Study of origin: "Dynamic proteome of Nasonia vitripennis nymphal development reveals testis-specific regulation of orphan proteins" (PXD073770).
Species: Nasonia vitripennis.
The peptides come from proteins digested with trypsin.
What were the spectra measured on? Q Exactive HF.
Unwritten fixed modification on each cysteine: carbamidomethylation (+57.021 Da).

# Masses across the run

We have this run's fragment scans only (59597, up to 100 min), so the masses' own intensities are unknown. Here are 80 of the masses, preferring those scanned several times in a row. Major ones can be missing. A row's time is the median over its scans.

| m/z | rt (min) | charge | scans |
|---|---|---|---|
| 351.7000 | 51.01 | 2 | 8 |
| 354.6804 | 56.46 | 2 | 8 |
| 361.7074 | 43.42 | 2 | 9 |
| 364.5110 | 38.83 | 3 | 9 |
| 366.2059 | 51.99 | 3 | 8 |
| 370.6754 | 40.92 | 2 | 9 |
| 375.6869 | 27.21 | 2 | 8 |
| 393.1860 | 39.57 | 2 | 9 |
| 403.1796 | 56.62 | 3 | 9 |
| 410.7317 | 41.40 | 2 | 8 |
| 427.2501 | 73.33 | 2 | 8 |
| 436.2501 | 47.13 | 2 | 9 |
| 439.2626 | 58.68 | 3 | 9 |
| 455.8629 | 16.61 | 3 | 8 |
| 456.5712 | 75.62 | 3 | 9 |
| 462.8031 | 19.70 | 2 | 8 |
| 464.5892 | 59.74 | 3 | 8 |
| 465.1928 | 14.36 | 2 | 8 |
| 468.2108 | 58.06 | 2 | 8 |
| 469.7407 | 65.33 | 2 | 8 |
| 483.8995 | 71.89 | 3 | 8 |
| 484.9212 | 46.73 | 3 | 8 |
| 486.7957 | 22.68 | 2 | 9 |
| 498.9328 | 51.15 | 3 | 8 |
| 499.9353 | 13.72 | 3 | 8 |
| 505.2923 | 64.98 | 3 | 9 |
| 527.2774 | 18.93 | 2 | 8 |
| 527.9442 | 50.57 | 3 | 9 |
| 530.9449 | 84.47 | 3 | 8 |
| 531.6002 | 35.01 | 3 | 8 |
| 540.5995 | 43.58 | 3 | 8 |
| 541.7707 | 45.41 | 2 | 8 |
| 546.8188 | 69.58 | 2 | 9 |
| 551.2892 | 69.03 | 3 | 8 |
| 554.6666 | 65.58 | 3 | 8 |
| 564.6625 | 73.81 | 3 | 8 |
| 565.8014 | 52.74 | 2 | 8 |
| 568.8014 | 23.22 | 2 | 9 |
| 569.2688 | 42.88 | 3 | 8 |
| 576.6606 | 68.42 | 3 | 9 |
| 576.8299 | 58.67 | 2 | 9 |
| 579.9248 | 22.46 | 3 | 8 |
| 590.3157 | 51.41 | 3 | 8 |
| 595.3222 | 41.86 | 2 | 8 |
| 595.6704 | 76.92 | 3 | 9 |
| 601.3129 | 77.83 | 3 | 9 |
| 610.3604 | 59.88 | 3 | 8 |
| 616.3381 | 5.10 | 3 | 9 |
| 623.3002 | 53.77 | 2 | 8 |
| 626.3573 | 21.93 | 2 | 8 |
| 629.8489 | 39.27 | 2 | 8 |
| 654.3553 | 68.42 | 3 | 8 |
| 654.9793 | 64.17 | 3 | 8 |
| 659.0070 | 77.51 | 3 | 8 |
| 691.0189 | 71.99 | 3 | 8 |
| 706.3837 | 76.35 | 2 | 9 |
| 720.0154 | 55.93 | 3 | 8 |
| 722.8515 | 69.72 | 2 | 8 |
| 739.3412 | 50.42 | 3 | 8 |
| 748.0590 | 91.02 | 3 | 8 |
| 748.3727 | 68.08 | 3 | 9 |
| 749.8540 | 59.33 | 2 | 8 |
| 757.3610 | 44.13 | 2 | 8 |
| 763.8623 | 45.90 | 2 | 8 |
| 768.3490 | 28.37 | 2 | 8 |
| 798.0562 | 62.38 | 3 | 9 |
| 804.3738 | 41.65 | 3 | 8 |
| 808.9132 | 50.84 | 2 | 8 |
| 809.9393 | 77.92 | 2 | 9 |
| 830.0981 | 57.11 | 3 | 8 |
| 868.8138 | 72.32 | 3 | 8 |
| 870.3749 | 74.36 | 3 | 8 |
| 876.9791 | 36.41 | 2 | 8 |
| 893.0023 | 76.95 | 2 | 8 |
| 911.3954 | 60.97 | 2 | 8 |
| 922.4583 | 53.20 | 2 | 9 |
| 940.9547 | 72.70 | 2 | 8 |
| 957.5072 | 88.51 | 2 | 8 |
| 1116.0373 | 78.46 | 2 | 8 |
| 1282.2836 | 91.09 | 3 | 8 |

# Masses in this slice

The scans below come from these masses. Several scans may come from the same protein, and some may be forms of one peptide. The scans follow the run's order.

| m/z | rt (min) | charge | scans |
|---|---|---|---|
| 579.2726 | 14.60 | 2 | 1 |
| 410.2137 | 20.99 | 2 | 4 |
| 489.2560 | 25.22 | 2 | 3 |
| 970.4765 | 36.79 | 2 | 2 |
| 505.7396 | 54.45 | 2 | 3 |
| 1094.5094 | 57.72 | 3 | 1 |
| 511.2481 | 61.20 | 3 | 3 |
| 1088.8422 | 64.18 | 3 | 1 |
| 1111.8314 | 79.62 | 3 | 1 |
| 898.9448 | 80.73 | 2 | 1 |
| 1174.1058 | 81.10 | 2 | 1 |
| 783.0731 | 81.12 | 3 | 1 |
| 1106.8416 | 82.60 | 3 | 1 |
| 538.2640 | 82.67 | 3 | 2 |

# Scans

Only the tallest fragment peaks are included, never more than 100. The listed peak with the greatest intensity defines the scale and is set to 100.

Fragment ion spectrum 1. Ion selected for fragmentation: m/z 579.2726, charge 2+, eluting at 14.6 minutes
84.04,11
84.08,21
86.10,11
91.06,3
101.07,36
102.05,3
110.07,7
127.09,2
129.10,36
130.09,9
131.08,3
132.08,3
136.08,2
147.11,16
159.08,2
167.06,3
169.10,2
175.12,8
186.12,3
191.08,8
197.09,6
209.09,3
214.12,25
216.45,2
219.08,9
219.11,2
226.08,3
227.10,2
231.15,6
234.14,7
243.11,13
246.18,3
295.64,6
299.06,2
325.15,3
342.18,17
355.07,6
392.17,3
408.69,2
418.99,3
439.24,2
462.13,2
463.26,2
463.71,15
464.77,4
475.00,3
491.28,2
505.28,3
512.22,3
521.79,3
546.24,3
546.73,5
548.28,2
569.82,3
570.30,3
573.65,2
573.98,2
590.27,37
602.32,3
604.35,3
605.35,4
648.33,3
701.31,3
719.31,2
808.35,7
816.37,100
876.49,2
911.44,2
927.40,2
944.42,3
Fragment matches: y1 +R 175.12, y3 +GC 392.17, y5 +PT 590.27, y5^2+ 295.64, y6 +E 719.31, y7 +P 816.37, y7^2+ 408.69, y8 +Q 944.42, b2 +VN 214.12, b3 +Q 342.18, b4 +P 439.24, y6-H2O 701.31, y8-NH3 927.40, y8-H2O^2+ 463.71, b2-NH3 197.09, b3-NH3 325.15, a2 186.12, internal TG-CO 131.08, internal TG 159.08, internal PE-H2O 209.09, internal PE 227.10, internal NQ 243.11, imm E-H2O 84.04, imm Q 101.07, imm E 102.05
Peptide call: VNQPEPTGCR (confidence 99%)

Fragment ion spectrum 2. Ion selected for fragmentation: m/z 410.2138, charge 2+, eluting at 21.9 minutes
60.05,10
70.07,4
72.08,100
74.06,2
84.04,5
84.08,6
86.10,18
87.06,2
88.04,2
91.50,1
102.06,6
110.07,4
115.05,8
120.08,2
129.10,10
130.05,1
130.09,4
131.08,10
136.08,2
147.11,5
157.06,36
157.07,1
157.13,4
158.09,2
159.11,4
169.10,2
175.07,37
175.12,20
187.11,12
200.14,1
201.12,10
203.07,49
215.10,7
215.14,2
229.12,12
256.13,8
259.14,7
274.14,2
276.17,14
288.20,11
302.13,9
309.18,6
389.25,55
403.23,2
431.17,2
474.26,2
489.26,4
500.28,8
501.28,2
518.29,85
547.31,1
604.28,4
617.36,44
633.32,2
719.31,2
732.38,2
Fragment matches: y1 +R 175.12, y2 +T 276.17, y3 +L 389.25, y4 +E 518.29, y5 +V 617.36, y5^2+ 309.18, y6 +D 732.38, b2 +SD 203.07, b3 +V 302.13, b4 +E 431.17, y1-NH3 158.09, y2-NH3 259.14, y4-H2O 500.28, a1 60.05, a2 175.07, a3 274.14, internal DV-CO 187.11, internal VE-CO 201.12, internal DV 215.10, internal LT 215.14, internal VE 229.12, imm V 72.08, imm T 74.06, imm E-H2O 84.04, imm L/I 86.10, imm D 88.04, imm E 102.06
Peptide call: SDVELTR (confidence 99%)

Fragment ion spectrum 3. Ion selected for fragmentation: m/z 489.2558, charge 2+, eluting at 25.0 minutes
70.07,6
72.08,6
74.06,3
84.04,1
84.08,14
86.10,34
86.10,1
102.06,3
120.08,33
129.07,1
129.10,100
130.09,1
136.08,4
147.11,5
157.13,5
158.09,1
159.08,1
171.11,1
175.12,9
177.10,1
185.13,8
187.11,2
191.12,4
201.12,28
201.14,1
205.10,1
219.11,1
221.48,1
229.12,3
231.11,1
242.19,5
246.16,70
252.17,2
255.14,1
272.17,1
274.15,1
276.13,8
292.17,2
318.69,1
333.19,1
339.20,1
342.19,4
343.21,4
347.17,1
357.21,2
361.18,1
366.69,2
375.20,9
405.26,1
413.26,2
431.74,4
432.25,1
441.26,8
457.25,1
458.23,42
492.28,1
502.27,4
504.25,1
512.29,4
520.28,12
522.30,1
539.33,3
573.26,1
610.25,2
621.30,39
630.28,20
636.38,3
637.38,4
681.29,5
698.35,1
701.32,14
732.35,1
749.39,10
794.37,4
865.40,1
Fragment matches: y1 +R 175.12, y2 +A 246.16, y3 +D 361.18, y4 +P 458.23, y5 +Y 621.30, y6 +K 749.39, y6^2+ 375.20, y7^2+ +L 431.74, b2 +DL 229.12, b3 +K 357.21, b4 +Y 520.28, b6 +PD 732.35, y1-NH3 158.09, b3-H2O 339.20, b4-H2O 502.27, a2 201.12, a4 492.28, internal LK 242.19, internal KY 292.17, internal KYPD 504.25, imm P 70.07, imm K-NH3 84.08, imm L/I 86.10, imm Y 136.08
Peptide call: DLKYPDAR (confidence 99%)

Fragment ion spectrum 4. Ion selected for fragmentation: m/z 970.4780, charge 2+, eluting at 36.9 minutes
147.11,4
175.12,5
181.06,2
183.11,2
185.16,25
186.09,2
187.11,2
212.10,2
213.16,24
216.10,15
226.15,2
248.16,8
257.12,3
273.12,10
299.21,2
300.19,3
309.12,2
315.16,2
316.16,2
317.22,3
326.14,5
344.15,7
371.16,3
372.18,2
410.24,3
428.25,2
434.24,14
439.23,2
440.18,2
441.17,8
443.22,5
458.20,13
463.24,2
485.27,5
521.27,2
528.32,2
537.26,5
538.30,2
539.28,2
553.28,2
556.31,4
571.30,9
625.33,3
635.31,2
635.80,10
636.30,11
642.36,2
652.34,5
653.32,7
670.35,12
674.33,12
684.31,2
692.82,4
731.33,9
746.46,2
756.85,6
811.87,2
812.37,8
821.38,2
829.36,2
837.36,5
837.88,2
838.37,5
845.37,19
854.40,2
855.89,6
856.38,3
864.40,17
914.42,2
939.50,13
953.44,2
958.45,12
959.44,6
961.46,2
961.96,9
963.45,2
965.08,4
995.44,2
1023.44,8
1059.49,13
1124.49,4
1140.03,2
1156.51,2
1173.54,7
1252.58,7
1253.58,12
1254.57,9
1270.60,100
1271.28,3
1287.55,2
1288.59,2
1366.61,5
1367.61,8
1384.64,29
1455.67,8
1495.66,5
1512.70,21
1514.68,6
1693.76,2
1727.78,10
Fragment matches: y1 +K 147.11, y2 +T 248.16, y3 +W 434.24, y4 +H 571.30, y5 +C 731.33, y6 +N 845.37, y7 +L 958.45, y8 +T 1059.49, y9 +N 1173.54, y10 +P 1270.60, y10^2+ 635.80, y11 +N 1384.64, y11^2+ 692.82, y12 +A 1455.67, y13 +G 1512.70, y13^2+ 756.85, y15 +SQ 1727.78, y15^2+ 864.40, b2 +IV 213.16, b3 +S 300.19, b4 +Q 428.25, b5 +G 485.27, b6 +A 556.31, b7 +N 670.35, y9-NH3 1156.51, y10-H2O 1252.58, y11-H2O 1366.61, y11-NH3 1367.61, y11-NH3^2+ 684.31, y13-NH3 1495.66, y14-H2O^2+ 811.87, y14-NH3^2+ 812.37, y15-NH3^2+ 855.89, b4-H2O 410.24, b6-H2O 538.30, b6-NH3 539.28, b7-H2O 652.34, b7-NH3 653.32, a2 185.16, a6 528.32, a7 642.36, prec-H2O^2+ 961.46, prec-NH3^2+ 961.96, internal QG 186.09, internal VS 187.11, internal NP 212.10, internal SQ 216.10, internal QGA 257.12, internal SQG 273.12, internal VSQ 315.16, internal NPN 326.14, internal SQGA 344.15, internal QGAN 371.16, internal NTLN 443.22, y10^2+ isotope 636.30
Peptide call: IVSQGANPNTLNCHWTK (confidence 99%)

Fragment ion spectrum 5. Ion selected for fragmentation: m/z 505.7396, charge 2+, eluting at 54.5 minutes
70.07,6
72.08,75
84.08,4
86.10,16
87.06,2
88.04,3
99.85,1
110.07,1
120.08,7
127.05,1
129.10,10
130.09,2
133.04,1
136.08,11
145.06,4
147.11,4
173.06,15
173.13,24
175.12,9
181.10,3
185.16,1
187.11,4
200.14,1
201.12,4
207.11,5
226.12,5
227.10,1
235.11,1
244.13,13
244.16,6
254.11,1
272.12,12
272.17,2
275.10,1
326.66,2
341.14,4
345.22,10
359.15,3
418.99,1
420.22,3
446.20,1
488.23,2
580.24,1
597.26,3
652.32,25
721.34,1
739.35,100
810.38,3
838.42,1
Fragment matches: y1 +R 175.12, y3 +GL 345.22, y5 +FC 652.32, y5^2+ 326.66, y6 +S 739.35, y7 +V 838.42, b2 +DG 173.06, b3 +V 272.12, b4 +S 359.15, y4-NH3 488.23, y6-H2O 721.34, b3-H2O 254.11, b4-H2O 341.14, a1 88.04, a2 145.06, a3 244.13, internal VS 187.11, internal SF-CO 207.11, internal SF 235.11, imm V 72.08, imm L/I 86.10, imm F 120.08, imm C(cam) 133.04
Peptide call: DGVSFCGLR (confidence 99%)

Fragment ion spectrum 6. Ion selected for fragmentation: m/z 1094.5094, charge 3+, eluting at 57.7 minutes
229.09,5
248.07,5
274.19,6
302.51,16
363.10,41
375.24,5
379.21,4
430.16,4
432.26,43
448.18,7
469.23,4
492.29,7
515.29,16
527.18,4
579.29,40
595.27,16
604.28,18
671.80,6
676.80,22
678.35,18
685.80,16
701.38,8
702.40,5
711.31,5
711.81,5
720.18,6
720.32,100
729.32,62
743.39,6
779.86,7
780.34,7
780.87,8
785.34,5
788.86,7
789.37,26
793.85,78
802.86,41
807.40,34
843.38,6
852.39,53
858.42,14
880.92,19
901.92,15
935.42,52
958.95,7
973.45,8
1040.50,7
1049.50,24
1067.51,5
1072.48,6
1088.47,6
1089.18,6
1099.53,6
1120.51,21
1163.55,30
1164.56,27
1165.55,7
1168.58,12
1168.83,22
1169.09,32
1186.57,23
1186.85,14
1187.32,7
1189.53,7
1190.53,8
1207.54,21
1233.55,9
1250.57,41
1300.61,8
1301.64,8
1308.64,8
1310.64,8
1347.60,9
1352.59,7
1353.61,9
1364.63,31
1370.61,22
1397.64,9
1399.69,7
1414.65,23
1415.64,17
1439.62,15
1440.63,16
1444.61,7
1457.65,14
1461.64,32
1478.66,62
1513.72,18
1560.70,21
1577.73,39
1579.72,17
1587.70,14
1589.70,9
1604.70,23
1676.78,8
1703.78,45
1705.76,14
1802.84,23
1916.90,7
Fragment matches: y2 +VR 274.19, y3 +T 375.24, y4 +G 432.26, y5 +M[Oxidation] 579.29, y6 +V 678.35, y7 +E 807.40, y9 +NQ 1049.50, y10 +N 1163.55, y11 +S 1250.57, y12 +N 1364.63, y13 +N 1478.66, y14 +V 1577.73, y14^2+ 789.37, y15 +V 1676.78, b3 +LQH 379.21, b4 +L 492.29, b6 +NH 743.39, b7 +D 858.42, b8 +D 973.45, b9 +F 1120.51, b10 +S 1207.54, b10^2+ 604.28, b11 +Y 1370.61, b11^2+ 685.80, b12 +S 1457.65, b12^2+ 729.32, b13 +F 1604.70, b13^2+ 802.86, b14 +V 1703.78, b14^2+ 852.39, b15 +V 1802.84, b15^2+ 901.92, b16 +N 1916.90, b16^2+ 958.95, y5-CH4SO 515.29, y11-CH4SO 1186.57, y11-NH3 1233.55, y12-NH3 1347.60, y13-NH3 1461.64, y14-CH4SO 1513.72, y14-NH3 1560.70, y14-NH3^2+ 780.87, y19-NH3^2+ 1072.48, b10-H2O 1189.53, b10-NH3 1190.53, b10-H2O^2+ 595.27, b11-H2O 1352.59, b11-NH3 1353.61, b11-H2O^2+ 676.80, b12-H2O 1439.62, b12-NH3 1440.63, b12-H2O^2+ 720.32, b13-NH3 1587.70, b13-H2O^2+ 793.85, b14-H2O^2+ 843.38, b25-H2O^2+ 1444.61, internal NN 229.09, internal NNSN 430.16
Peptide call: LQHLNHDDFSYSFVVNNSNNQEVM[Oxidation]GTVR via the M+1 peak (confidence 99%)

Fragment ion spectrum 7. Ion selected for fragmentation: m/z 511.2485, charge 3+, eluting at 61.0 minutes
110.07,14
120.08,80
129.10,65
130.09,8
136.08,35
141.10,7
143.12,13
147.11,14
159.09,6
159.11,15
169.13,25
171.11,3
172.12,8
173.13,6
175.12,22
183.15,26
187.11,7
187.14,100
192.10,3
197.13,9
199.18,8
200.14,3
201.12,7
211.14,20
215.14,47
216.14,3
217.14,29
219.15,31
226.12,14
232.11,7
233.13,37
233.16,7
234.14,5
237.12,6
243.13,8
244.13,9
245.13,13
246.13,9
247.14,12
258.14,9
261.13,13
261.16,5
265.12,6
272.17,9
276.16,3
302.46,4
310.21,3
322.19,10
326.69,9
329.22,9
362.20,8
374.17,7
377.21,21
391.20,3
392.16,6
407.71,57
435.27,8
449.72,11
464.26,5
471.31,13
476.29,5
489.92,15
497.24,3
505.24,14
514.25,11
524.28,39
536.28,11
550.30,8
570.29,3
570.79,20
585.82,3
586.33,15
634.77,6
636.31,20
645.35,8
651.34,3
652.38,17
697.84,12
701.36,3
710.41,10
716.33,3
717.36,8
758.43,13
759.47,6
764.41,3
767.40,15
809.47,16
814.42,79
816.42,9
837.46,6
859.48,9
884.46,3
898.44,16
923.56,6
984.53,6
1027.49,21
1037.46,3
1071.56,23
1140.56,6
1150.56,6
Fragment matches: y1 +R 175.12, y2 +T 276.16, y3 +T 377.21, y4 +F 524.28, y5 +K 652.38, y5^2+ 326.69, y6 +D 767.40, y7 +M 898.44, y7^2+ 449.72, y8 +E 1027.49, y8^2+ 514.25, y9 +I 1140.56, y9^2+ 570.79, y10^2+ +M 636.31, b2 +M[Oxidation]L 261.13, b3 +M 392.16, b4 +I 505.24, b2-CH4SO 197.13, b5-CH4SO 570.29, a2 233.13, prec-CH4SO^3+ 489.92, internal MIE 374.17, internal DKF 391.20, imm F 120.08
Peptide call: M[Oxidation]LMIEMDKFTTR (confidence 95%)
Probable second peptide in the scan: TLFVSGLPMDAKPR/3 at m/z 511.28, with b2 215.14, y2 272.17, b3 362.20, y5 586.33, y7 814.42, y9 984.53, y10 1071.56

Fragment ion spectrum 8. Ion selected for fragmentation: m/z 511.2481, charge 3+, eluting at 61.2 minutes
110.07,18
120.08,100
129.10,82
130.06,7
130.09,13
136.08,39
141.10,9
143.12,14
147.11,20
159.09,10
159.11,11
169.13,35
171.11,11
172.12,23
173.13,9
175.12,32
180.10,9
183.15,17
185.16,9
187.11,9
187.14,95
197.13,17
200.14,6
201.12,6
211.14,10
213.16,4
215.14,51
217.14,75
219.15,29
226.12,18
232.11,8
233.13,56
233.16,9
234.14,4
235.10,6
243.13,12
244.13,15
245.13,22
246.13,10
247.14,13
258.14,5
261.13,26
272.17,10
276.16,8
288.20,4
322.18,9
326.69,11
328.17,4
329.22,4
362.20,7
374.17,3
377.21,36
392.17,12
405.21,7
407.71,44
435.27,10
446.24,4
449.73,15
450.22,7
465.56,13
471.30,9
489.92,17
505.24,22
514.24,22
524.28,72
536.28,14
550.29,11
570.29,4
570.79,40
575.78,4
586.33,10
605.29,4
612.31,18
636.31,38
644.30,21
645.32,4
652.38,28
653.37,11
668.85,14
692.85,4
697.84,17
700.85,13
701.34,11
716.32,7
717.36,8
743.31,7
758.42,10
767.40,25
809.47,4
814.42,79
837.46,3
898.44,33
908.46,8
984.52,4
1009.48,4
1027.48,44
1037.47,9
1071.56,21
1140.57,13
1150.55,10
The same precursor as scan 7 and at about the same time. A modification may sit on another residue here, which would move the fragments between the two sites. The peaks in common include scan 7's y5, y5^2+, y6, y7, y7^2+, y8, y9 and y9^2+.
Fragment matches: y1 +R 175.12, y2 +T 276.16, y3 +T 377.21, y4 +F 524.28, y5 +K 652.38, y5^2+ 326.69, y6 +D 767.40, y7 +M 898.44, y7^2+ 449.73, y8 +E 1027.48, y9 +I 1140.57, y9^2+ 570.79, y10^2+ +M[Oxidation] 644.30, y11^2+ +L 700.85, b2 +ML 245.13, b3 +M[Oxidation] 392.17, y8-H2O 1009.48, y10-CH4SO^2+ 612.31, y11-CH4SO^2+ 668.85, b3-CH4SO 328.17, b5-CH4SO 570.29, a2 217.14, prec-CH4SO^3+ 489.92, imm F 120.08
Peptide call: MLM[Oxidation]IEMDKFTTR (confidence 60%); or M[Oxidation]LMIEMDKFTTR (confidence 40%)
Too few site-determining ions to place the modification firmly.
Probable second peptide in the scan: TLFVSGLPMDAKPR/3 at m/z 511.28, with b2 215.14, y2 272.17, b3 362.20, y5 586.33, y6 717.36, y7 814.42, y9 984.52, y10 1071.56

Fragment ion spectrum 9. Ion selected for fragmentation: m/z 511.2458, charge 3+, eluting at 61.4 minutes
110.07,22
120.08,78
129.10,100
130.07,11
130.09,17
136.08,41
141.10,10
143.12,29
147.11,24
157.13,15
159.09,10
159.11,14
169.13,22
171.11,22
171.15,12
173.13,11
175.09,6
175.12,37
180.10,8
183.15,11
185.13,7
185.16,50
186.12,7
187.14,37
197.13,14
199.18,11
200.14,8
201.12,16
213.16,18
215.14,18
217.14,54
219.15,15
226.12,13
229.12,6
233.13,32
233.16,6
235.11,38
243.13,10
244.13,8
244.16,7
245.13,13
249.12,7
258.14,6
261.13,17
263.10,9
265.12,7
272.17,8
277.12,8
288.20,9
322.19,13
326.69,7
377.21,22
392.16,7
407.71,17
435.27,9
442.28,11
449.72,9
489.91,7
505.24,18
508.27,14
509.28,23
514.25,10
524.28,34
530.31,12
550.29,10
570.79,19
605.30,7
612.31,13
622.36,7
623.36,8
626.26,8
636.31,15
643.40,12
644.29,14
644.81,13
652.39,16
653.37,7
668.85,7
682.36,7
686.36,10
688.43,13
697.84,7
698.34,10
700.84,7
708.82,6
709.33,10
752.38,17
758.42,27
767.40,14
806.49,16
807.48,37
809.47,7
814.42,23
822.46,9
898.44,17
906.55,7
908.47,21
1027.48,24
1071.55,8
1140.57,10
Same precursor as scan 7 and at about the same time. A modification may sit on another residue here, which would move the fragments between the two sites. Recurring here: that scan's y5^2+, y6, y7, y7^2+, y8, y8^2+, y9 and y9^2+.
Fragment matches: y1 +R 175.12, y3 +TT 377.21, y4 +F 524.28, y5^2+ +K 326.69, y6 +D 767.40, y7 +M 898.44, y7^2+ 449.72, y8 +E 1027.48, y8^2+ 514.25, y9 +I 1140.57, y9^2+ 570.79, y11^2+ +LM[Oxidation] 700.84, b2 +ML 245.13, b3 +M[Oxidation] 392.16, y11-CH4SO^2+ 668.85, a2 217.14, prec-CH4SO^3+ 489.91, prec-H2O^3+ 505.24, imm F 120.08
Peptide call: MLM[Oxidation]IEMDKFTTR (confidence 50%); or M[Oxidation]LMIEMDKFTTR (confidence 40%)
Too few site-determining ions to place the modification firmly.

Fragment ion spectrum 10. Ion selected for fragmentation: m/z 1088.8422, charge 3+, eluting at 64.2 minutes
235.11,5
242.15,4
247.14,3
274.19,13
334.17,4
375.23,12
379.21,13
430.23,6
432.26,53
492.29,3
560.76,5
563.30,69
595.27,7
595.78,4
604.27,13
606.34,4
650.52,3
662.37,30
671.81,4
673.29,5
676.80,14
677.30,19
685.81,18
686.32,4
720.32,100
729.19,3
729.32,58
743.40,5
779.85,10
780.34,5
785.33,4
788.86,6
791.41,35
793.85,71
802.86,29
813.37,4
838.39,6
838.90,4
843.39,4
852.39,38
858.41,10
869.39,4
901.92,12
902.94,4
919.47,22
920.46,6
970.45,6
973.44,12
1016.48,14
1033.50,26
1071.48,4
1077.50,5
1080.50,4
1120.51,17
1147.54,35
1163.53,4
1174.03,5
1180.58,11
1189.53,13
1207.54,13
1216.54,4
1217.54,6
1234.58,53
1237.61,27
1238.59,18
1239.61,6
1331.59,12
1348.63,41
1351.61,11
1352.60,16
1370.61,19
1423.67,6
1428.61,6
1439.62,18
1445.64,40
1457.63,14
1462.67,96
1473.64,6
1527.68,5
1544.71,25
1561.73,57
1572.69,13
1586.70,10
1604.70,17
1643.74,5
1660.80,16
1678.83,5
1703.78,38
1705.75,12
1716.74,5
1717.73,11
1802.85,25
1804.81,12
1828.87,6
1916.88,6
Fragment matches: y2 +VR 274.19, y3 +T 375.23, y4 +G 432.26, y5 +M 563.30, y6 +V 662.37, y7 +E 791.41, y8 +Q 919.47, y9 +N 1033.50, y10 +N 1147.54, y11 +S 1234.58, y12 +N 1348.63, y13 +N 1462.67, y14 +V 1561.73, y15 +V 1660.80, b2 +LQ 242.15, b3 +H 379.21, b4 +L 492.29, b5 +N 606.34, b6 +H 743.40, b7 +D 858.41, b8 +D 973.44, b9 +F 1120.51, b9^2+ 560.76, b10 +S 1207.54, b10^2+ 604.27, b11 +Y 1370.61, b11^2+ 685.81, b12 +S 1457.63, b12^2+ 729.32, b13 +F 1604.70, b13^2+ 802.86, b14 +V 1703.78, b14^2+ 852.39, b15 +V 1802.85, b15^2+ 901.92, b16 +N 1916.88, b23^2+ 1351.61, b25^2+ +MG 1445.64, y9-NH3 1016.48, y11-NH3 1217.54, y12-NH3 1331.59, y14-NH3 1544.71, b10-H2O 1189.53, b10-H2O^2+ 595.27, b11-H2O 1352.60, b11-H2O^2+ 676.80, b11-NH3^2+ 677.30, b12-H2O 1439.62, b12-H2O^2+ 720.32, b13-H2O 1586.70, b13-H2O^2+ 793.85, b14-H2O^2+ 843.39, internal FS 235.11, internal FV 247.14, internal SFV 334.17
Peptide call: LQHLNHDDFSYSFVVNNSNNQEVMGTVR (confidence 99%)

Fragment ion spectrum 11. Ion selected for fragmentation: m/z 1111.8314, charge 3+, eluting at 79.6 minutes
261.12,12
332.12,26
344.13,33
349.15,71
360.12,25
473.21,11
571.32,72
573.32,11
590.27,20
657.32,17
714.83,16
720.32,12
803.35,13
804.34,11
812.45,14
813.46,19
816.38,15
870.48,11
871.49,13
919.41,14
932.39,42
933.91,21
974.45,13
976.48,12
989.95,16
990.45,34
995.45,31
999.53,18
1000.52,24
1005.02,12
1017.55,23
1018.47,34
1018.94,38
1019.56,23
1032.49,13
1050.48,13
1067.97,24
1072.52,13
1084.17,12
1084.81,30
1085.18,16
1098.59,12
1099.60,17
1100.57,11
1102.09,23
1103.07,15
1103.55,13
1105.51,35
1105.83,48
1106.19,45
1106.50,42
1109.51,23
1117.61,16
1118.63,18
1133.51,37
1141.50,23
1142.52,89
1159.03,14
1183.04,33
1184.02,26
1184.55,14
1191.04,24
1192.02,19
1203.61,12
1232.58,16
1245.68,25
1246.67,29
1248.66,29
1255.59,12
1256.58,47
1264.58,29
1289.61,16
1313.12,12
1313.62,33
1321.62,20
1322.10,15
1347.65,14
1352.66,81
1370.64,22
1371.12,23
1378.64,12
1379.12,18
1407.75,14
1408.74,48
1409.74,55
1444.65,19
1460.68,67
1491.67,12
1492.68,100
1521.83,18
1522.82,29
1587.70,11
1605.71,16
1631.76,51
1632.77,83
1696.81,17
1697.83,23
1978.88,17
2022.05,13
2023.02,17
Fragment matches: y5 590.27, y7 +PE 816.38, y11 1313.62, y11^2+ 657.32, y12^2+ +D 714.83, y18^2+ 1067.97, y19^2+ +M 1133.51, y20^2+ +V 1183.04, y21^2+ +F 1256.58, y22^2+ +L 1313.12, y23^2+ +D 1370.64, y25^2+ +PM[Oxidation] 1492.68, y25^3+ 995.45, b3 +QGY 349.15, y25-CH4SO^2+ 1460.68, b3-NH3 332.12, b7-H2O 803.35, b7-NH3 804.34, b9-NH3 1050.48, prec-H2O^3+ 1105.51, prec-NH3^3+ 1105.83, internal PM[Oxidation]D 360.12, internal PM[Oxidation]DL 473.21
Peptide call: QGYPM[Oxidation]DLFVMVSNYQDDRVNQPEPTGCR via the M+1 peak (confidence 90%)

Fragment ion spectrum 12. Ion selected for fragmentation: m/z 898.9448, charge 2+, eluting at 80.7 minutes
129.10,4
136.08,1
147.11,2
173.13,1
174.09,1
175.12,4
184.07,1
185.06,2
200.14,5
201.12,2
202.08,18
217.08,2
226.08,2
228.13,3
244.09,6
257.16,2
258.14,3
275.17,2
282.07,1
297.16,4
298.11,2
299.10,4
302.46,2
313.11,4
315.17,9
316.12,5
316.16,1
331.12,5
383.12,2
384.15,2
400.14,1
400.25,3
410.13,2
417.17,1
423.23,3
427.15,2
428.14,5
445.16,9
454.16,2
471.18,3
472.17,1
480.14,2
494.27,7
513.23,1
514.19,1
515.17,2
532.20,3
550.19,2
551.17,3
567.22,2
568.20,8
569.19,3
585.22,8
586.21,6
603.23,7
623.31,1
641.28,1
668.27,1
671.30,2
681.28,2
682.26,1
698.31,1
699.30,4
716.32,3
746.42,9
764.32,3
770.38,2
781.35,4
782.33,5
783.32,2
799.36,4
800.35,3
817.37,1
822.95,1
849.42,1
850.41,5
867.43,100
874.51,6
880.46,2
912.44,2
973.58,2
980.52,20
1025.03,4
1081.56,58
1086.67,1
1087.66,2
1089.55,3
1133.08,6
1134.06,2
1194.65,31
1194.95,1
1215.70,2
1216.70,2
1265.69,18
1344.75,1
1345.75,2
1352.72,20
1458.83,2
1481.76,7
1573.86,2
Fragment matches: y1 +R 175.12, y3 +TF 423.23, y4 +A 494.27, y5 +E 623.31, y6 +F 770.38, y7 +P 867.43, y8 +I 980.52, y9 +T 1081.56, y10 +I 1194.65, y11 +A 1265.69, y12 +S 1352.72, y13 +E 1481.76, b2 +NS 202.08, b3 +N 316.12, b4 +E 445.16, b5 +S 532.20, b6 +A 603.23, b7 +I 716.32, b8 +T 817.37, y7-H2O 849.42, y7-NH3 850.41, b2-H2O 184.07, b2-NH3 185.06, b3-H2O 298.11, b3-NH3 299.10, b4-H2O 427.15, b4-NH3 428.14, b5-H2O 514.19, b5-NH3 515.17, b6-H2O 585.22, b6-NH3 586.21, b7-H2O 698.31, b7-NH3 699.30, b8-H2O 799.36, b9-H2O 912.44, a2 174.09, a4 417.17, internal ES 217.08, internal NE-H2O 226.08, internal NE 244.09, internal SNE-H2O 313.11, internal SNE 331.12
Peptide call: NSNESAITIPFEATFR (confidence 99%)
Probable second peptide in the scan: ISNLSESTTDADLEELVKPFGAVQK/3 at m/z 897.80, with y1 147.11, b2 201.12, y2 275.17, b3 315.17, y7 746.42, y8 874.51, y9 973.58, y10 1086.67, y11 1215.70, y12 1344.75

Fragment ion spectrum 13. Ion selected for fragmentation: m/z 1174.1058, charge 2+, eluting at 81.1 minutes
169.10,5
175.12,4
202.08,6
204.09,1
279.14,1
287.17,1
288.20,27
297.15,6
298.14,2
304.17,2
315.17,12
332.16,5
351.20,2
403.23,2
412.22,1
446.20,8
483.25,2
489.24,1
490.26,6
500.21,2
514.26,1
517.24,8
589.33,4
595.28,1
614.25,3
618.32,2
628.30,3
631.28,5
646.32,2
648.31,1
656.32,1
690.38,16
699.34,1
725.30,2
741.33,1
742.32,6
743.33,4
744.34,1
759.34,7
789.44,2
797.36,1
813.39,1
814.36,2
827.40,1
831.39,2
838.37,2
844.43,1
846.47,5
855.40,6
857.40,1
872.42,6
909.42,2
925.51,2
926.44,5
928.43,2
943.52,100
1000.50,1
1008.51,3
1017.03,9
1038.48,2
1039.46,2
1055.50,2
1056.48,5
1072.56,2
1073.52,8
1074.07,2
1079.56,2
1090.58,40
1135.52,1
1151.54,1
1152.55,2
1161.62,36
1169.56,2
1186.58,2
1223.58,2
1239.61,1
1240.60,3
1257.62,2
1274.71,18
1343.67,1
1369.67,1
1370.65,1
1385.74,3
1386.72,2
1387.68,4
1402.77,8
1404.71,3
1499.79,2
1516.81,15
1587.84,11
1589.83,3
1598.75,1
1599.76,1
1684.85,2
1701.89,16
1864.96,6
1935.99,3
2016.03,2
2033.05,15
Fragment matches: y1 +R 175.12, y2 +I 288.20, y3 +D 403.23, y4 +S 490.26, y5 +V 589.33, y6 +T 690.38, y7 +V 789.44, y8 +G 846.47, y9 +P 943.52, y10 +F 1090.58, y11 +A 1161.62, y12 +L 1274.71, y13 +Q 1402.77, y14 +N 1516.81, y15 +A 1587.84, y16 +N 1701.89, y17 +Y 1864.96, y18 +A 1935.99, y19 +P 2033.05, y19^2+ 1017.03, b2 +NS 202.08, b3 +L 315.17, b4 +P 412.22, b5 +A 483.25, b6 +Y 646.32, b8 +NA 831.39, b11 +NQL 1186.58, b12 +A 1257.62, y9-H2O 925.51, y13-NH3 1385.74, y14-NH3 1499.79, y16-NH3 1684.85, y19-NH3 2016.03, y19-NH3^2+ 1008.51, b3-H2O 297.15, b3-NH3 298.14, b6-H2O 628.30, b7-NH3 743.33, b8-H2O 813.39, b8-NH3 814.36, b11-NH3 1169.56, b12-H2O 1239.61, b12-NH3 1240.60, a3 287.17, a6 618.32, internal PA 169.10, internal PAY 332.16, internal PAYN 446.20, internal PAYNA 517.24, internal PAYNAN 631.28
Peptide call: NSLPAYNANQLAFPGVTVSDIR (confidence 99%)

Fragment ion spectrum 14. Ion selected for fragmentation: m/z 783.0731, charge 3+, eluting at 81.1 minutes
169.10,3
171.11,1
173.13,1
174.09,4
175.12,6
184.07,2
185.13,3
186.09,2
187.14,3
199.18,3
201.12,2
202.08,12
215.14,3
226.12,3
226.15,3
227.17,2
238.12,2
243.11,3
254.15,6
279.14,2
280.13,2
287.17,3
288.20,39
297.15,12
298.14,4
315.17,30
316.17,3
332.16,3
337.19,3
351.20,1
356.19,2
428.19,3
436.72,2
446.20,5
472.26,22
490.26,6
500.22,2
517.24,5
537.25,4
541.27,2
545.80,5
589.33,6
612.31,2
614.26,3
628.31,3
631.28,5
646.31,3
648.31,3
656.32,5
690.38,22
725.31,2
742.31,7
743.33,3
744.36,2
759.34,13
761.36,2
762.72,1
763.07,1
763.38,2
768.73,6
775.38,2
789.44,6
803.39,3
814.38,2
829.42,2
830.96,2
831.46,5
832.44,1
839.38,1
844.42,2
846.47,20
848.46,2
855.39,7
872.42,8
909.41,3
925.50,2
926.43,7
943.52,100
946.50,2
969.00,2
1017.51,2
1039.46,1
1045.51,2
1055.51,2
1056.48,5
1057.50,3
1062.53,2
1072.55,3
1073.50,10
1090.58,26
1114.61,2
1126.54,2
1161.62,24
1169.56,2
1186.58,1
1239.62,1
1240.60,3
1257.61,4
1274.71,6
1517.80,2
The same neutral mass as scan 13, at another charge and at about the same time. Shared peaks include that scan's y5, y6, y7, y8, y9, y10, y11 and y12.
Fragment matches: y1 +R 175.12, y2 +I 288.20, y4 +SD 490.26, y5 +V 589.33, y6 +T 690.38, y7 +V 789.44, y8 +G 846.47, y9 +P 943.52, y9^2+ 472.26, y10 +F 1090.58, y10^2+ 545.80, y11 +A 1161.62, y12 +L 1274.71, b2 +NS 202.08, b3 +L 315.17, b6 +PAY 646.31, b10 1073.50, b11 +L 1186.58, b12 +A 1257.61, y9-H2O 925.50, b2-H2O 184.07, b3-H2O 297.15, b3-NH3 298.14, b6-H2O 628.31, b7-NH3 743.33, b8-NH3 814.38, b10-NH3 1056.48, b11-NH3 1169.56, b12-H2O 1239.62, b12-NH3 1240.60, a2 174.09, a3 287.17, internal PA 169.10, internal SL-CO 173.13, internal LA 185.13, internal NA 186.09, internal SL 201.12, internal NQ 243.11, internal PGV 254.15, internal PAY 332.16, internal NQL 356.19, internal NANQ 428.19, internal PAYN 446.20, internal PAYNA 517.24, internal PAYNAN 631.28
Peptide call: NSLPAYNANQLAFPGVTVSDIR (confidence 99%)

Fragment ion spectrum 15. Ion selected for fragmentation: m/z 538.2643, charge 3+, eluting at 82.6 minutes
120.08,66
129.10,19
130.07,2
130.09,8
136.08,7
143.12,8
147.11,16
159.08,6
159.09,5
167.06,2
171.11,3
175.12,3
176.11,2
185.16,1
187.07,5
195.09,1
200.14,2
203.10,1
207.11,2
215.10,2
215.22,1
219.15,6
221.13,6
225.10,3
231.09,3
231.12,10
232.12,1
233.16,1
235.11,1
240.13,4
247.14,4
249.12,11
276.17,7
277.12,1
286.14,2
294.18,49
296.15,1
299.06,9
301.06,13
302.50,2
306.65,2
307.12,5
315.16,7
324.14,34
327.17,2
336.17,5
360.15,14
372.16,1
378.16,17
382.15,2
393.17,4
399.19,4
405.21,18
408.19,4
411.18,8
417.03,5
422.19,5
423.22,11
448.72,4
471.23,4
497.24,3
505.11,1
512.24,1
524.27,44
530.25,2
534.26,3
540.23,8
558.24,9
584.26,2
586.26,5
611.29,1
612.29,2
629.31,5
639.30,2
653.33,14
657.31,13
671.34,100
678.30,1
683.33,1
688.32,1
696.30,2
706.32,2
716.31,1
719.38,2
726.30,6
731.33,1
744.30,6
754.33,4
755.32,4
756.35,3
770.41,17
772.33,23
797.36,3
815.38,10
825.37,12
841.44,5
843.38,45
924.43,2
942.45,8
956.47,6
Fragment matches: y1 +K 147.11, y2 +F 294.18, y3 +E 423.22, y4 +T 524.27, y5 +F 671.34, y5^2+ 336.17, y6 +V 770.41, y7 +A 841.44, y8 +D 956.47, b2 +WH 324.14, b3 +S 411.18, b4 +F 558.24, b5 +V 657.31, b6 +D 772.33, b7 +A 843.38, b7^2+ 422.19, b8 +V 942.45, y1-H2O 129.10, y1-NH3 130.09, y2-H2O 276.17, y3-H2O 405.21, y5-H2O 653.33, y5-H2O^2+ 327.17, b3-H2O 393.17, b4-H2O 540.23, b5-H2O 639.30, b6-H2O 754.33, b7-H2O 825.37, b8-H2O 924.43, a2 296.15, a4 530.25, a7 815.38, internal AV-CO 143.12, internal DA-CO 159.08, internal AV 171.11, internal DA 187.07, internal SF-CO 207.11, internal VD 215.10, internal FV-CO 219.15, internal FT-CO 221.13, internal HS 225.10, internal SF 235.11, internal FV 247.14, internal FT 249.12, internal EF 277.12, internal VDA 286.14, internal FTE-H2O 360.15, internal HSF 372.16, internal FTE 378.16, internal HSFV 471.23, imm F 120.08, imm W 159.09
Peptide call: WHSFVDAVFTEFK (confidence 98%)

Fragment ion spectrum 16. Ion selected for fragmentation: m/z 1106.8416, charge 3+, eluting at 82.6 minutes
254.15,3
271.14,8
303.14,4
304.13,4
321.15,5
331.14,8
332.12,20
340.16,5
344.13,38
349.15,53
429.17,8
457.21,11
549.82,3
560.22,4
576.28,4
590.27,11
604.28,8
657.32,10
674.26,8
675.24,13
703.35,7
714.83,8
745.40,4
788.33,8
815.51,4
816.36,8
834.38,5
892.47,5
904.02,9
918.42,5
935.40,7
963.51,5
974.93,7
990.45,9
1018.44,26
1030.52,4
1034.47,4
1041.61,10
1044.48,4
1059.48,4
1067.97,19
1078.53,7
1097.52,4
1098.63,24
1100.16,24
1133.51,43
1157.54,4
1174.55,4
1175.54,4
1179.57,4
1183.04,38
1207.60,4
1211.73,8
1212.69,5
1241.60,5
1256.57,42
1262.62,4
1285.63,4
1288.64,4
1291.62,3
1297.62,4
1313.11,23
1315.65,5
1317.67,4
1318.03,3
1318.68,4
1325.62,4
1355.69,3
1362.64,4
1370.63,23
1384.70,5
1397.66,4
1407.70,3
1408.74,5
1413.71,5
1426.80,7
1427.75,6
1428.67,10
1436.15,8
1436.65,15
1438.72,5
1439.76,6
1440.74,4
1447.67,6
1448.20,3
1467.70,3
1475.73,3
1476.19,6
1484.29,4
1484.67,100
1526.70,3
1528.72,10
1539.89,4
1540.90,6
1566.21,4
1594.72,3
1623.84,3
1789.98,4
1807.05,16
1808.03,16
Fragment matches: y5 590.27, y7 +PE 816.36, y10 +VNQ 1157.54, y11^2+ +R 657.32, y12 +D 1428.67, y12^2+ 714.83, y16^2+ 974.93, y17^2+ +S 1018.44, y18^2+ +V 1067.97, y19^2+ +M 1133.51, y20^2+ +V 1183.04, y21^2+ +F 1256.57, y22^2+ +L 1313.11, y23^2+ +D 1370.63, y24^2+ +M 1436.15, y25^2+ +P 1484.67, y26^2+ +Y 1566.21, y27^2+ +G 1594.72, b3 +QGY 349.15, y18-NH3^2+ 1059.48, y25-NH3^2+ 1476.19, b3-H2O 331.14, b3-NH3 332.12, b5-NH3 560.22, b6-H2O 674.26, b6-NH3 675.24, b7-NH3 788.33, b8-NH3 935.40, b9-NH3 1034.47, a3 321.15, prec-H2O^3+ 1100.16, internal NQP 340.16, internal PMD 344.13, internal PMDL 457.21, internal PMDLF 604.28, internal PMDLFV 703.35, y24^2+ isotope 1436.65
Peptide call: QGYPMDLFVMVSNYQDDRVNQPEPTGCR via the M+2 peak (confidence 99%)

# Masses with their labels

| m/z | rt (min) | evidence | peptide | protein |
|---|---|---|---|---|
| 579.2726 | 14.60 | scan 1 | VNQPEPTGCR | Tyrosinase copper-binding domain-containing protein (A0A7M6UVN2) |
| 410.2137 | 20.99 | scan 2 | SDVELTR | Tyrosinase copper-binding domain-containing protein (A0A7M6UVN2) |
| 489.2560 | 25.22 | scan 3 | DLKYPDAR | Tyrosinase copper-binding domain-containing protein (A0A7M6UVN2) |
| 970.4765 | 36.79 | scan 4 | IVSQGANPNTLNCHWTK | Tyrosinase copper-binding domain-containing protein (A0A7M6UVN2) |
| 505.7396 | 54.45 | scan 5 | DGVSFCGLR | Tyrosinase copper-binding domain-containing protein (A0A7M6UVN2) |
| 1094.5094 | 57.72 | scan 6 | LQHLNHDDFSYSFVVNNSNNQEVM[Oxidation]GTVR via the M+1 peak | Tyrosinase copper-binding domain-containing protein (A0A7M6UVN2) |
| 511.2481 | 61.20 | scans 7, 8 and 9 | M[Oxidation]LMIEMDKFTTR | Tyrosinase copper-binding domain-containing protein (A0A7M6UVN2) |
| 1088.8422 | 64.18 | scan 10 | LQHLNHDDFSYSFVVNNSNNQEVMGTVR | Tyrosinase copper-binding domain-containing protein (A0A7M6UVN2) |
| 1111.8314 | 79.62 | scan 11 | QGYPM[Oxidation]DLFVMVSNYQDDRVNQPEPTGCR via the M+1 peak | Tyrosinase copper-binding domain-containing protein (A0A7M6UVN2) |
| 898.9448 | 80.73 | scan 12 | NSNESAITIPFEATFR | Tyrosinase copper-binding domain-containing protein (A0A7M6UVN2) |
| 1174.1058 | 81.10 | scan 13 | NSLPAYNANQLAFPGVTVSDIR | Tyrosinase copper-binding domain-containing protein (A0A7M6UVN2) |
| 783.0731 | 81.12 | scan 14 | NSLPAYNANQLAFPGVTVSDIR | Tyrosinase copper-binding domain-containing protein (A0A7M6UVN2) |
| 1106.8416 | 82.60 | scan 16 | QGYPMDLFVMVSNYQDDRVNQPEPTGCR via the M+2 peak | Tyrosinase copper-binding domain-containing protein (A0A7M6UVN2) |
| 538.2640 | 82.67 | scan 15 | WHSFVDAVFTEFK | Tyrosinase copper-binding domain-containing protein (A0A7M6UVN2) |

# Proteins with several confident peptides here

- Scans 1, 2, 3, 4, 5, 6, 7, 8, 9, 10, 11, 12, 13, 14, 15 and 16: 11 peptides of Tyrosinase copper-binding domain-containing protein (100116823, A0A7M6UVN2). These scans cover residues 401-459, 473-500, 521-532, 543-558 and 595-639 of its 691 residues.